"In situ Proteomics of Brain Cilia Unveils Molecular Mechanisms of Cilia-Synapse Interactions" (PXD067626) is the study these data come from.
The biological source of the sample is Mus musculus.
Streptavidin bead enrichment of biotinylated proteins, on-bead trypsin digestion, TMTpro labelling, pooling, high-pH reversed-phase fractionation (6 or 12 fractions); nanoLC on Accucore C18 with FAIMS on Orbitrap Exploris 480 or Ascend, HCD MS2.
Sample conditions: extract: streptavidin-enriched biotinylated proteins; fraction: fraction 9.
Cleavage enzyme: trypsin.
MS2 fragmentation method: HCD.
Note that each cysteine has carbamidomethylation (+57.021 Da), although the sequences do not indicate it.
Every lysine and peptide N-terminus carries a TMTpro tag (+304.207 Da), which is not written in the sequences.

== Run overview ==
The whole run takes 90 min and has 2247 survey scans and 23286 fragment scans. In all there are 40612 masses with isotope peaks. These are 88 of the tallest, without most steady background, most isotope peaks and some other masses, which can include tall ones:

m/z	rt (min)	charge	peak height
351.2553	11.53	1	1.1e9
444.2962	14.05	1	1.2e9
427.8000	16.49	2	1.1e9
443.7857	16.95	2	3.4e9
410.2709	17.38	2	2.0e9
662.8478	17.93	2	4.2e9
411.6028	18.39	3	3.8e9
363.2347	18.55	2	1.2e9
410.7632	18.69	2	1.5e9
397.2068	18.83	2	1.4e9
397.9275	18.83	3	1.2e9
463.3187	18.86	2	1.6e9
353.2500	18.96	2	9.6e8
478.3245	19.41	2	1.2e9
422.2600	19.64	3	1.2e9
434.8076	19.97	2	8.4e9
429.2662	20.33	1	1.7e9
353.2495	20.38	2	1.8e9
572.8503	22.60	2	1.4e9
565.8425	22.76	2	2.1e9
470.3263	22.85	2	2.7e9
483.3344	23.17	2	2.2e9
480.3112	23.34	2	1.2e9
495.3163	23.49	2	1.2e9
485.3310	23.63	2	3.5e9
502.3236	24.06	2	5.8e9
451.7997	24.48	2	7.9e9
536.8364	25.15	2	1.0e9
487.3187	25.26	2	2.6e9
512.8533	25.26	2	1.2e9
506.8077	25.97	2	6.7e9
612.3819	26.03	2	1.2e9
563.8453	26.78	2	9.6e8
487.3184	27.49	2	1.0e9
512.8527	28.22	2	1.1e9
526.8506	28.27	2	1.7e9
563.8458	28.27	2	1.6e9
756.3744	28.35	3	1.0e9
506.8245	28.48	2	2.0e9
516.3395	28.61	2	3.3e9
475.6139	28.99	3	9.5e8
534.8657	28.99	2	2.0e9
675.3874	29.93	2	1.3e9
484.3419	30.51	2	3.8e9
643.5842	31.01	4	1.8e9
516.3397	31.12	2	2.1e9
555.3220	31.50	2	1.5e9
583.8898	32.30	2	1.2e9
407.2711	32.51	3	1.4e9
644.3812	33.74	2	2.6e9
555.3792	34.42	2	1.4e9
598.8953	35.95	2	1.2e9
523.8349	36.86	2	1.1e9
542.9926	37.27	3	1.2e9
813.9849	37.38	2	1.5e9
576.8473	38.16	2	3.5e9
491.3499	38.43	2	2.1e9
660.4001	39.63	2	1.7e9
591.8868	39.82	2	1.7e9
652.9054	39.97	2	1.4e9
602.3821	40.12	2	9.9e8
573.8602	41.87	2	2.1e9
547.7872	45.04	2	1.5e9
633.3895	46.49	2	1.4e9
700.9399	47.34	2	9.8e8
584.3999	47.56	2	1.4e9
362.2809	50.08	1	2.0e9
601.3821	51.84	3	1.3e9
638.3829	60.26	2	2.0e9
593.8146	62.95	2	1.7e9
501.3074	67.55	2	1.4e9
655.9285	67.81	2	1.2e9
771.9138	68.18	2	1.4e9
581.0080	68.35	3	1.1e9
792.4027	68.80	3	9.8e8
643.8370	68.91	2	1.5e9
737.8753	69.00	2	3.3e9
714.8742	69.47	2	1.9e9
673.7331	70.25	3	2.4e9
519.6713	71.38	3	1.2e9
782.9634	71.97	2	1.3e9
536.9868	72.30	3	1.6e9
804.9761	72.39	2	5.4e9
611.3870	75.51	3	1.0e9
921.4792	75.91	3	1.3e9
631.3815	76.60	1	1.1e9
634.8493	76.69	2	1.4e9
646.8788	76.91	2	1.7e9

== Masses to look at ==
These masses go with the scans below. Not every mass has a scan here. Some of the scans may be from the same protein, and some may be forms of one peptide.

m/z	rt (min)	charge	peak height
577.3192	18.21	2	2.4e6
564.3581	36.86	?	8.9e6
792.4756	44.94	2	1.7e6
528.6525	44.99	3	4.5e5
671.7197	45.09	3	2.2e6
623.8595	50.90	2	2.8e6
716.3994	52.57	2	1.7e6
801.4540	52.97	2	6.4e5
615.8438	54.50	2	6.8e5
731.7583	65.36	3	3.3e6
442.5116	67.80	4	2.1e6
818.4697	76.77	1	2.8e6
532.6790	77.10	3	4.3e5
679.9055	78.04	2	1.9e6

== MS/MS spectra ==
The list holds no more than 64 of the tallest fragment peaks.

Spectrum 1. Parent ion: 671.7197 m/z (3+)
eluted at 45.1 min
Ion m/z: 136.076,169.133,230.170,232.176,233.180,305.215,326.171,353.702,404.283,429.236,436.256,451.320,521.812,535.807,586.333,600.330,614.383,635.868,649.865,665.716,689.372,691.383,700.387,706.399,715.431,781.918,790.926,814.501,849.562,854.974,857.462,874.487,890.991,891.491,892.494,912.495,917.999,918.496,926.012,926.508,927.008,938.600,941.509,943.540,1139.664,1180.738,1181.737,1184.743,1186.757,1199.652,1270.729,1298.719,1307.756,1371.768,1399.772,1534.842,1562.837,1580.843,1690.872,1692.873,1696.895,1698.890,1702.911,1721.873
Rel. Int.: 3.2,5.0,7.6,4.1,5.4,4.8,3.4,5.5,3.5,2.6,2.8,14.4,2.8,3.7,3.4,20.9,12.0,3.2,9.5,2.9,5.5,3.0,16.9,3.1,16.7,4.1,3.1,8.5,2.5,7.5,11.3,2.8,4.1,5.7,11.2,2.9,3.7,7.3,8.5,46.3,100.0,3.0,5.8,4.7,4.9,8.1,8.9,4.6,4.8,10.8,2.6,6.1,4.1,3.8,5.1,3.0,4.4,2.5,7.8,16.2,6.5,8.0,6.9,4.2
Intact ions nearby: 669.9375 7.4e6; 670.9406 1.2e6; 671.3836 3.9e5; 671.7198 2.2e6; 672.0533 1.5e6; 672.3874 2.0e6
Fragment ions: 451.320: y1 | 614.383: y2 | 715.431: y3 | 814.501: y4 | 943.540: y5 | 521.812: y6++ | 1139.664: y7 | 1307.756: y9 | 436.256: b1 | 706.399: b3 | 353.702: b3++ | 874.487: b5 | 535.807: b7++ | 1199.652: b8 | 600.330: b8++ | 1298.719: b9 | 649.865: b9++ | 1399.772: b10 | 700.387: b10++ | 1562.837: b11 | 781.918: b11++ | 926.508: y5-NH3 | 689.372: b3-NH3 | 857.462: b5-NH3 | 429.236: b5-NH3++ | 691.383: b10-H2O++ | 1270.729: a9 | 1371.768: a10 | 1534.842: a11 | 665.716: parent-H2O+++ | 326.171: PVE internal | 136.076: imm. Y | 305.215: whole tag
Shortlist:
1. MNRPAPVEVTYK - almost certain
Source protein: Protein tyrosine phosphatase type IVA 1 (Ptp4a1, Q63739)

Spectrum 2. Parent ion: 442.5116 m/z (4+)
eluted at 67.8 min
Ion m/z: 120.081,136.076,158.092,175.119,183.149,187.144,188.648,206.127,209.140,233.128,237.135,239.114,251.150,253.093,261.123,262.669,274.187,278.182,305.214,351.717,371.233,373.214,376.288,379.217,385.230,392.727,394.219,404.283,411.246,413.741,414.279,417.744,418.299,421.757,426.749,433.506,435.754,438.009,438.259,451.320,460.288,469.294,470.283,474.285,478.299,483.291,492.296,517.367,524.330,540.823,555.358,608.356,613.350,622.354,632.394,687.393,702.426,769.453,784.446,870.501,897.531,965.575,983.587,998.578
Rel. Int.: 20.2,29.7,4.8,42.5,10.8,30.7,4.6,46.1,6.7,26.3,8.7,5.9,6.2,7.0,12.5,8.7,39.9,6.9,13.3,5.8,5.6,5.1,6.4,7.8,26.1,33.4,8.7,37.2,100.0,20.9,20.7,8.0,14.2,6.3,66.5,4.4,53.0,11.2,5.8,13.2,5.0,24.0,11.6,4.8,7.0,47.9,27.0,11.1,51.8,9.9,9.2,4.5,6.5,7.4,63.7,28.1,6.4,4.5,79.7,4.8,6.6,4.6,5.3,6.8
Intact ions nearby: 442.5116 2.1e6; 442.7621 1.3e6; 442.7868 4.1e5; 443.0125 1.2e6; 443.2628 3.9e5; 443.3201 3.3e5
Fragment ions: 175.119: y1 | 274.187: y2 | 411.246: y3 | 206.127: y3++ | 524.330: y4 | 262.669: y4++ | 687.393: y5 | 784.446: y6 | 392.727: y6++ | 897.531: y7 | 998.578: y8 | 379.217: y9+++ | 404.283: b1 | 517.367: b2 | 632.394: b3 | 769.453: b4 | 385.230: b4++ | 870.501: b5 | 435.754: b5++ | 983.587: b6 | 492.296: b6++ | 540.823: b7++ | 622.354: b8++ | 158.092: y1-NH3 | 394.219: y3-NH3 | 426.749: b5-H2O++ | 965.575: b6-H2O | 483.291: b6-H2O++ | 613.350: b8-H2O++ | 376.288: a1 | 438.009: parent-H2O++++ | 438.259: parent-NH3++++ | 209.140: HV-CO internal | 233.128: PY-CO internal | 237.135: HV internal | 239.114: HT internal | 251.150: LH internal | 253.093: DH internal | 261.123: PY internal | 136.076: imm. Y | 305.214: whole tag
Shortlist:
1. VLDHTIPYLHVR - almost certain
Source protein: Isovaleryl-CoA dehydrogenase, mitochondrial (Ivd, Q9JHI5)

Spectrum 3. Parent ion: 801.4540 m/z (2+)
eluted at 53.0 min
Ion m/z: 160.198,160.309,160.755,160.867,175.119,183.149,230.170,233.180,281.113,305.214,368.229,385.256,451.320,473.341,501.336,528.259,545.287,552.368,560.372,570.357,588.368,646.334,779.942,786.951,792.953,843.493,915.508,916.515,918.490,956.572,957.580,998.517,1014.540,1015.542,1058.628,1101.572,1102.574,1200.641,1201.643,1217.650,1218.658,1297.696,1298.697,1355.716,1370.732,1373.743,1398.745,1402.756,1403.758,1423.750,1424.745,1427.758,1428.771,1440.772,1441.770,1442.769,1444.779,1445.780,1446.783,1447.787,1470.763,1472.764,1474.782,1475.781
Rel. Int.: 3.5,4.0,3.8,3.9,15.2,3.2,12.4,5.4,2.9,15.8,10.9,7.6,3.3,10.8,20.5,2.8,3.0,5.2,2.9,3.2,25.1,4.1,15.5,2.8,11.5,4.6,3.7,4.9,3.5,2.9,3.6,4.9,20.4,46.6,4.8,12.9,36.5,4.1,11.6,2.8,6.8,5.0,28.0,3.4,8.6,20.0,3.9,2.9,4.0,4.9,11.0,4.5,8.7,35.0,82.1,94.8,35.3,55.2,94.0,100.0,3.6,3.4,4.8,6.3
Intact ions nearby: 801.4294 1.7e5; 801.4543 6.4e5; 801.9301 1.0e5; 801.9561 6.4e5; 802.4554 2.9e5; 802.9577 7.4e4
Fragment ions: 175.119: y1 | 385.256: y3 | 545.287: y4 | 646.334: y5 | 1014.540: y9 | 1101.572: y10 | 1200.641: y11 | 501.336: b2 | 588.368: b3 | 843.493: b6 | 956.572: b7 | 1217.650: b9 | 368.229: y3-NH3 | 528.259: y4-NH3 | 570.357: b3-H2O | 473.341: a2 | 560.372: a3 | 305.214: whole tag
Shortlist:
1. PVSPGTITCPLR - almost certain
Source protein: APC membrane recruitment protein 2 (Amer2, Q8CCJ4)

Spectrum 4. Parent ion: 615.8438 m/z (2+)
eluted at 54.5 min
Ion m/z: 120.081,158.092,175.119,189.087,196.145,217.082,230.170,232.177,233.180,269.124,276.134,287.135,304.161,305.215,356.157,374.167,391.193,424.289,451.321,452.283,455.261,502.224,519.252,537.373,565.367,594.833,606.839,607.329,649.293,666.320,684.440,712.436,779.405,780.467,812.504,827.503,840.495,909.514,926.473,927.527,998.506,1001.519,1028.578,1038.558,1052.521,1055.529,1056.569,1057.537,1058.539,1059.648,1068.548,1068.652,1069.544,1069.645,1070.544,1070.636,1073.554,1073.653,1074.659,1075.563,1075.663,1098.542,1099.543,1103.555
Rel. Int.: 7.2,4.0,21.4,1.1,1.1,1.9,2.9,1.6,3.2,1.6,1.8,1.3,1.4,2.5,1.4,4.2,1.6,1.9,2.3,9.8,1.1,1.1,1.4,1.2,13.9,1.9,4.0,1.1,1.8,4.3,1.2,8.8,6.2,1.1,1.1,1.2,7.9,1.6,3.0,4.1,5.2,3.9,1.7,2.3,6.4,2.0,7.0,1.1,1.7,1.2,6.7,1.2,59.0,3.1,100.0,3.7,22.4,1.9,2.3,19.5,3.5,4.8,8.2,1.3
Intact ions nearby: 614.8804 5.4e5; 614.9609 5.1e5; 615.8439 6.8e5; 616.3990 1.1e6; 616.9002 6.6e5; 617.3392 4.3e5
Fragment ions: 175.119: y1 | 304.161: y2 | 391.193: y3 | 519.252: y4 | 666.320: y5 | 779.405: y6 | 452.283: b1 | 565.367: b2 | 712.436: b3 | 840.495: b4 | 927.527: b5 | 1056.569: b6 | 158.092: y1-NH3 | 287.135: y2-NH3 | 374.167: y3-NH3 | 502.224: y4-NH3 | 649.293: y5-NH3 | 909.514: b5-H2O | 1038.558: b6-H2O | 424.289: a1 | 537.373: a2 | 684.440: a3 | 812.504: a4 | 1028.578: a6 | 606.839: parent-H2O++ | 607.329: parent-NH3++ | 120.081: imm. F | 305.215: whole tag
Shortlist:
1. FIFQSER - almost certain
Source protein: Integrator complex subunit 5 (Ints5, Q8CHT3)

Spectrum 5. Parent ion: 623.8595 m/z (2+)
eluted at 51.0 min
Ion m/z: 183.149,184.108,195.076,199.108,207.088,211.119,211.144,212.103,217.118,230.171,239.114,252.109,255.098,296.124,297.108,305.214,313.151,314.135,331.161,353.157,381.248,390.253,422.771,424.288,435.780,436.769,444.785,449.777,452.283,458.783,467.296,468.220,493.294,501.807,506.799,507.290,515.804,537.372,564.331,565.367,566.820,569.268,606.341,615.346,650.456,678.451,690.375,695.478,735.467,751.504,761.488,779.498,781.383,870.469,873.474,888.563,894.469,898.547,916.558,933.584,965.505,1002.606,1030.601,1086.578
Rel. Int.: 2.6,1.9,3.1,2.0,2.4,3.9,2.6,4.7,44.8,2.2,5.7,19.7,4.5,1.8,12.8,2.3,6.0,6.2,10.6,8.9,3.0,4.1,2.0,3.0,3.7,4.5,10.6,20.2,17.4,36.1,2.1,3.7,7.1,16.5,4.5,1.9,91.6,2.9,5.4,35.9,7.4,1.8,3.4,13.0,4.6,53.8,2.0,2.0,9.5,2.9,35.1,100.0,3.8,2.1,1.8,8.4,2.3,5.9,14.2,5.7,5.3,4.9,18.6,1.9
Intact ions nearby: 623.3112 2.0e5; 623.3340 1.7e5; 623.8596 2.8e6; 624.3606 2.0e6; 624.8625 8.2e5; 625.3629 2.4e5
Fragment ions: 217.118: y2 | 331.161: y3 | 468.220: y4 | 569.268: y5 | 452.283: b1 | 565.367: b2 | 678.451: b3 | 779.498: b4 | 916.558: b5 | 458.783: b5++ | 1030.601: b6 | 515.804: b6++ | 564.331: b7++ | 199.108: y2-H2O | 313.151: y3-H2O | 314.135: y3-NH3 | 761.488: b4-H2O | 898.547: b5-H2O | 449.777: b5-H2O++ | 506.799: b6-H2O++ | 507.290: b6-NH3++ | 424.288: a1 | 537.372: a2 | 650.456: a3 | 751.504: a4 | 888.563: a5 | 1002.606: a6 | 615.346: parent-NH3++ | 184.108: NP-CO internal | 211.119: TH-CO internal | 212.103: NP internal | 239.114: TH internal | 252.109: HN internal | 353.157: THN internal | 305.214: whole tag
Shortlist:
1. FLITHNPT - almost certain
Source protein: Protein tyrosine phosphatase type IVA 1 (Ptp4a1, Q63739) (or a close relative)

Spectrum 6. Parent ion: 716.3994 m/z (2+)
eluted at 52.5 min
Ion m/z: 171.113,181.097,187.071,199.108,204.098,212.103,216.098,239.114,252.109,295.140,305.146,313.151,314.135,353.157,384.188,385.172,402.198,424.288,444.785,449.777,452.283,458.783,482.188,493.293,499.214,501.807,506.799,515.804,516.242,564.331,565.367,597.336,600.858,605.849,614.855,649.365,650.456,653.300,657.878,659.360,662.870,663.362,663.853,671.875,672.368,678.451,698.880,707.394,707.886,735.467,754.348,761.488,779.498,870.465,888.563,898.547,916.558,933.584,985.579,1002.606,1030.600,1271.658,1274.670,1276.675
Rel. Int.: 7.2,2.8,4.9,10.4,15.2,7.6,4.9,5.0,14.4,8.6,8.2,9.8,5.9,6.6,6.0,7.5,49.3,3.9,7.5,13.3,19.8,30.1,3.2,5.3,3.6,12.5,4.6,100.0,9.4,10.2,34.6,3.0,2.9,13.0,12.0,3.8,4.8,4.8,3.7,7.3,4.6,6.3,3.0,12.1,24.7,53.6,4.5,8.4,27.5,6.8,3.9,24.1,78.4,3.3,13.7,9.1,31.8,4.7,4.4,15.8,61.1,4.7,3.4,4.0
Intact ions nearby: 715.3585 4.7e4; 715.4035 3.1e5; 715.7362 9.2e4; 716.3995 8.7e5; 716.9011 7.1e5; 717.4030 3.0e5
Against scan 5, the neutral mass is about 185.08 Da heavier. Shared peaks include that scan's b2, b3, b4, b5, b5++, b6, b6++ and b7++. Shifted by that mass: scan 5's y2 to 402.198 (y4 here), y3 to 516.242 (y5 here), y4 to 653.300 (y6 here), y5 to 754.348 (y7 here).
Fragment ions: 204.098: y2 | 305.146: y3 | 402.198: y4 | 516.242: y5 | 653.300: y6 | 754.348: y7 | 452.283: b1 | 565.367: b2 | 678.451: b3 | 779.498: b4 | 916.558: b5 | 458.783: b5++ | 1030.600: b6 | 515.804: b6++ | 564.331: b7++ | 614.855: b8++ | 671.875: b9++ | 187.071: y2-NH3 | 384.188: y4-H2O | 385.172: y4-NH3 | 499.214: y5-NH3 | 761.488: b4-H2O | 898.547: b5-H2O | 449.777: b5-H2O++ | 506.799: b6-H2O++ | 605.849: b8-H2O++ | 662.870: b9-H2O++ | 663.362: b9-NH3++ | 424.288: a1 | 650.456: a3 | 888.563: a5 | 1002.606: a6 | 707.394: parent-H2O++ | 707.886: parent-NH3++ | 171.113: PT-CO internal | 181.097: PT-H2O internal | 199.108: PT internal | 212.103: NP internal | 216.098: TN internal | 239.114: TH internal | 252.109: HN internal | 295.140: NPT-H2O internal | 313.151: NPT internal | 353.157: THN internal
Shortlist:
1. FLITHNPTNA - almost certain
Source protein: Protein tyrosine phosphatase type IVA 1 (Ptp4a1, Q63739) (or a close relative)

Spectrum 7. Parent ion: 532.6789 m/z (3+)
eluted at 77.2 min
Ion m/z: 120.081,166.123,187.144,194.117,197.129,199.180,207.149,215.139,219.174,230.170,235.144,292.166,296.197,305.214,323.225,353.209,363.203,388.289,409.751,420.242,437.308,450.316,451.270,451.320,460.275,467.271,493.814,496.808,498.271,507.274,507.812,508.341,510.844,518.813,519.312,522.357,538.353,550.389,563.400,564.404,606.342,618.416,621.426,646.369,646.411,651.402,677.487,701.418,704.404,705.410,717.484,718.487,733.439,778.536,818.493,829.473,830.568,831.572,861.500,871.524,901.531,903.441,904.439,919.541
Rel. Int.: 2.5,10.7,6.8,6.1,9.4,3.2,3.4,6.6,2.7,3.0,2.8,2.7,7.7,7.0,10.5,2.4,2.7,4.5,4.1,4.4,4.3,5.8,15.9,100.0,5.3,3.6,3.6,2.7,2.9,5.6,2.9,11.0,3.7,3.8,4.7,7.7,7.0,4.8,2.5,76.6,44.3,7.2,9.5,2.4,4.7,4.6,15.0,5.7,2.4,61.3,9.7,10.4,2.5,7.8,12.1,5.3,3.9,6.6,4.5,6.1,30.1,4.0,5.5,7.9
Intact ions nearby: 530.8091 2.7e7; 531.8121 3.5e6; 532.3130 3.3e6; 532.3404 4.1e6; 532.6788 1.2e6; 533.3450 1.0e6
Fragment ions: 451.320: y1 | 564.404: y2 | 677.487: y3 | 778.536: y4 | 420.242: b1 | 507.274: b2 | 606.342: b3 | 705.410: b4 | 818.493: b5 | 919.541: b6 | 437.308: y5-H2O++ | 901.531: b6-H2O | 187.144: LT-CO internal | 197.129: LT-H2O internal | 215.139: LT internal | 305.214: whole tag
Shortlist:
1. DSVVLTLLK - almost certain
Source protein: Centromere/kinetochore protein zw10 homolog (Zw10, O54692)

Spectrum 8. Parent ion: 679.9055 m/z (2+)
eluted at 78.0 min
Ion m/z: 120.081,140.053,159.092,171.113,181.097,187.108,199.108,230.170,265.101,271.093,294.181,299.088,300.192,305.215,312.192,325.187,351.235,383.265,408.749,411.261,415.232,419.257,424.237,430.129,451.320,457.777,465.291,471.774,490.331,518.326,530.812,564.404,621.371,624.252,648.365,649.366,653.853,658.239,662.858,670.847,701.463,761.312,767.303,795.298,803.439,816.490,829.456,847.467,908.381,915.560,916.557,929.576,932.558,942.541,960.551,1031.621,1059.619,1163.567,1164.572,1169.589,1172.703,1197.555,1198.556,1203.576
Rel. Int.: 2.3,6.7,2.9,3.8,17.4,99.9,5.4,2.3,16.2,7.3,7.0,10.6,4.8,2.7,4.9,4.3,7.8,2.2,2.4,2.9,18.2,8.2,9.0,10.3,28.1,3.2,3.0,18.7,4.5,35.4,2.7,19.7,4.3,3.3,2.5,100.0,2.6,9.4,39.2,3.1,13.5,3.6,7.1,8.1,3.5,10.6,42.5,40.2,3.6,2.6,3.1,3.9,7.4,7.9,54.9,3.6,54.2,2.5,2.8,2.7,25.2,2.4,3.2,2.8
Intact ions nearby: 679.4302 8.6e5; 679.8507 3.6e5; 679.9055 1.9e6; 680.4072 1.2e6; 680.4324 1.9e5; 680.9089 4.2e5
Fragment ions: 187.108: y2 | 300.192: y3 | 419.257: b1 | 518.326: b2 | 649.366: b3 | 847.467: b5 | 960.551: b6 | 1059.619: b7 | 1172.703: b8 | 829.456: b5-H2O | 942.541: b6-H2O | 490.331: a2 | 621.371: a3 | 932.558: a6 | 1031.621: a7 | 171.113: PT-CO internal | 181.097: PT-H2O internal | 199.108: PT internal | 294.181: PTL-H2O internal | 312.192: PTL internal | 411.261: PTLV internal | 305.215: whole tag
Shortlist:
1. NVMPTLVIPA - almost certain
Source protein: Protein FAM171A2 (Fam171a2, A2A699)

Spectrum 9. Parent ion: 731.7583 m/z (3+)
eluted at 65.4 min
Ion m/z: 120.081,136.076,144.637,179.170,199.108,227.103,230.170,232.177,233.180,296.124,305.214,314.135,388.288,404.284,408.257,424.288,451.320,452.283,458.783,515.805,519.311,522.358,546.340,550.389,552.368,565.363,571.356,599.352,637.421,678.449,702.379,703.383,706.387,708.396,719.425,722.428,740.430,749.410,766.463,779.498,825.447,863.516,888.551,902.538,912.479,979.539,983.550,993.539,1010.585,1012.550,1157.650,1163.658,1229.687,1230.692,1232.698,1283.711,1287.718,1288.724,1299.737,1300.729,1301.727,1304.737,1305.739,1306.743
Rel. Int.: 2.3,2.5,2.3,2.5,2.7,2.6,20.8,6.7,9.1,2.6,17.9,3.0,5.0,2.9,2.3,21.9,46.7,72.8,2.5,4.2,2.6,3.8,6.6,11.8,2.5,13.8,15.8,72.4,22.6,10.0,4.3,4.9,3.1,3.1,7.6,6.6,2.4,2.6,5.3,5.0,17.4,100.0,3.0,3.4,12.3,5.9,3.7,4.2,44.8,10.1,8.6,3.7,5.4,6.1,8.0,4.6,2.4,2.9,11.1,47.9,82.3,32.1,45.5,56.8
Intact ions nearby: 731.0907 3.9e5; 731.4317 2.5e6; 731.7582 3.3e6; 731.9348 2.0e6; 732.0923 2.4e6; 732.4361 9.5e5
Fragment ions: 451.320: y1 | 1163.658: y8 | 452.283: b1 | 565.363: b2 | 678.449: b3 | 779.498: b4 | 458.783: b5++ | 515.805: b6++ | 749.410: b11-NH3++ | 424.288: a1 | 120.081: imm. F | 305.214: whole tag
Shortlist:
1. FLITHNPTNATLN[+0.9840]K - less likely
2. FLITHNPTN[+0.9840]ATLNK - less likely
3. VDLSPYPTISHINK with an M+1 precursor - less likely
Source protein: Protein tyrosine phosphatase type IVA 1 (Ptp4a1, Q63739) (or a close relative), if the peptide is right

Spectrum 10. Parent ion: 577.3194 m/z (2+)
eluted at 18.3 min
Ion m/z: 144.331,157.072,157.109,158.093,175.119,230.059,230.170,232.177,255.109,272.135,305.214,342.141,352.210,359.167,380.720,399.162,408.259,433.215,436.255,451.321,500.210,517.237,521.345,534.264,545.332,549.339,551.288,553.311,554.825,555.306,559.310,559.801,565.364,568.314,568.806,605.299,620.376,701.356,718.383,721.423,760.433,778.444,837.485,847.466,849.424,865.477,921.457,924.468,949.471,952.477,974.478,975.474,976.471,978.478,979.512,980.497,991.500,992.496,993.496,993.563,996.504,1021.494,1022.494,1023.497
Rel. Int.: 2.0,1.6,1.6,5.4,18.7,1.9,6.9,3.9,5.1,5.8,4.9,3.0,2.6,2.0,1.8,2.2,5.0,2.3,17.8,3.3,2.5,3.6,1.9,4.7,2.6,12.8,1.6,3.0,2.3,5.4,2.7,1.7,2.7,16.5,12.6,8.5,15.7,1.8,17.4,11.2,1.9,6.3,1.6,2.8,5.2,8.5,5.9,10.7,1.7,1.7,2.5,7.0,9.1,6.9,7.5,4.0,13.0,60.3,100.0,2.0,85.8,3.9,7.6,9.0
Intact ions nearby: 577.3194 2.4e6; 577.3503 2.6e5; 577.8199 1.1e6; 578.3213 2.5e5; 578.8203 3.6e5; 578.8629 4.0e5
Fragment ions: 175.119: y1 | 433.215: y4 | 534.264: y5 | 605.299: y6 | 718.383: y7 | 436.255: b1 | 549.339: b2 | 620.376: b3 | 721.423: b4 | 778.444: b5 | 865.477: b6 | 979.512: b7 | 157.109: y1-H2O | 158.093: y1-NH3 | 272.135: y2-NH3 | 359.167: y3-NH3 | 517.237: y5-NH3 | 701.356: y7-NH3 | 760.433: b5-H2O | 847.466: b6-H2O | 408.259: a1 | 521.345: a2 | 837.485: a6 | 568.314: parent-H2O++ | 568.806: parent-NH3++ | 305.214: whole tag
Shortlist:
1. MLATGSNR - almost certain
Source protein: Growth hormone-inducible transmembrane protein (Ghitm, Q91VC9)

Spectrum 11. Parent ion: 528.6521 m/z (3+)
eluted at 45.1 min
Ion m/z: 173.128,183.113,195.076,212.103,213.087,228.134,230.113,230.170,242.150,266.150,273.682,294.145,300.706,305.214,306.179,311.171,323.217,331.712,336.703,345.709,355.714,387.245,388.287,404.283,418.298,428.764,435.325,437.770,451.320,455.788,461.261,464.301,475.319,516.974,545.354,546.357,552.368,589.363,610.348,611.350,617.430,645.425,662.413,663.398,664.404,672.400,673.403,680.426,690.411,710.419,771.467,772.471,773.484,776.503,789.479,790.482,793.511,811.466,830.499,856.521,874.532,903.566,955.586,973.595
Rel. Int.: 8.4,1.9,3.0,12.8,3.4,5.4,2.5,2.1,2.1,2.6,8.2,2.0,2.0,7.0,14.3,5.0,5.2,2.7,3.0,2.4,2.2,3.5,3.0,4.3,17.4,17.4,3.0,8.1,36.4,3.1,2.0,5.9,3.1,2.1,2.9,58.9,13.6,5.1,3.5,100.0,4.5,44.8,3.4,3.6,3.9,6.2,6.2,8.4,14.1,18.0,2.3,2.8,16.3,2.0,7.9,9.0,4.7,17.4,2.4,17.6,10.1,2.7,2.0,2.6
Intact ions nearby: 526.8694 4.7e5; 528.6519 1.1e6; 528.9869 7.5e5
Fragment ions: 451.320: y1 | 611.350: y2 | 306.179: y2++ | 710.419: y3 | 355.714: y3++ | 811.466: y4 | 418.298: b1 | 546.357: b2 | 645.425: b3 | 773.484: b4 | 874.532: b5 | 973.595: b6 | 461.261: y5-H2O++ | 856.521: b5-H2O | 955.586: b6-H2O | 617.430: a3 | 212.103: QT-H2O internal | 228.134: QV internal | 230.113: QT internal | 305.214: whole tag
Shortlist:
1. LQVQTVCK - almost certain
Source protein: Centromere/kinetochore protein zw10 homolog (Zw10, O54692)

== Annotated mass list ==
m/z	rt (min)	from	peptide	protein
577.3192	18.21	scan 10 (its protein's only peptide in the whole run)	MLATGSNR	Ghitm (rests on one peptide)
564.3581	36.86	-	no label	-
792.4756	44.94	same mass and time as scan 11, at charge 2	LQVQTVCK	Zw10
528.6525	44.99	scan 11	LQVQTVCK	Zw10
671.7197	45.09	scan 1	MNRPAPVEVTYK	Ptp4a1
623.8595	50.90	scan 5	FLITHNPT	Ptp4a1 (or a close relative)
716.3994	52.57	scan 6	FLITHNPTNA	Ptp4a1 (or a close relative)
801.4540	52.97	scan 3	PVSPGTITCPLR	Amer2
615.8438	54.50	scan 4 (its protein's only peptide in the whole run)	FIFQSER	Ints5 (rests on one peptide)
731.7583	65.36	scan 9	FLITHNPTNATLN[+0.9840]K (only a guess)	Ptp4a1 (or a close relative), if the peptide is right
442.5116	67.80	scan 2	VLDHTIPYLHVR	Ivd
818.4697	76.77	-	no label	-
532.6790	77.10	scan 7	DSVVLTLLK	Zw10
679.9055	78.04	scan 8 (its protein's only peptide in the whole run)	NVMPTLVIPA	Fam171a2 (rests on one peptide)

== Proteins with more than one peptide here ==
- Scans 1, 5 and 6: 3 peptides of Protein tyrosine phosphatase type IVA 1 (Ptp4a1, Q63739). These scans cover residues 4-15 and 19-28 of its 173 residues. 2 of the peptides could also come from a close relative. Scan 9 may belong here too.
- Scans 7 and 11: 2 peptides of Centromere/kinetochore protein zw10 homolog (Zw10, O54692). These scans cover residues 102-110 and 445-452 of its 779 residues.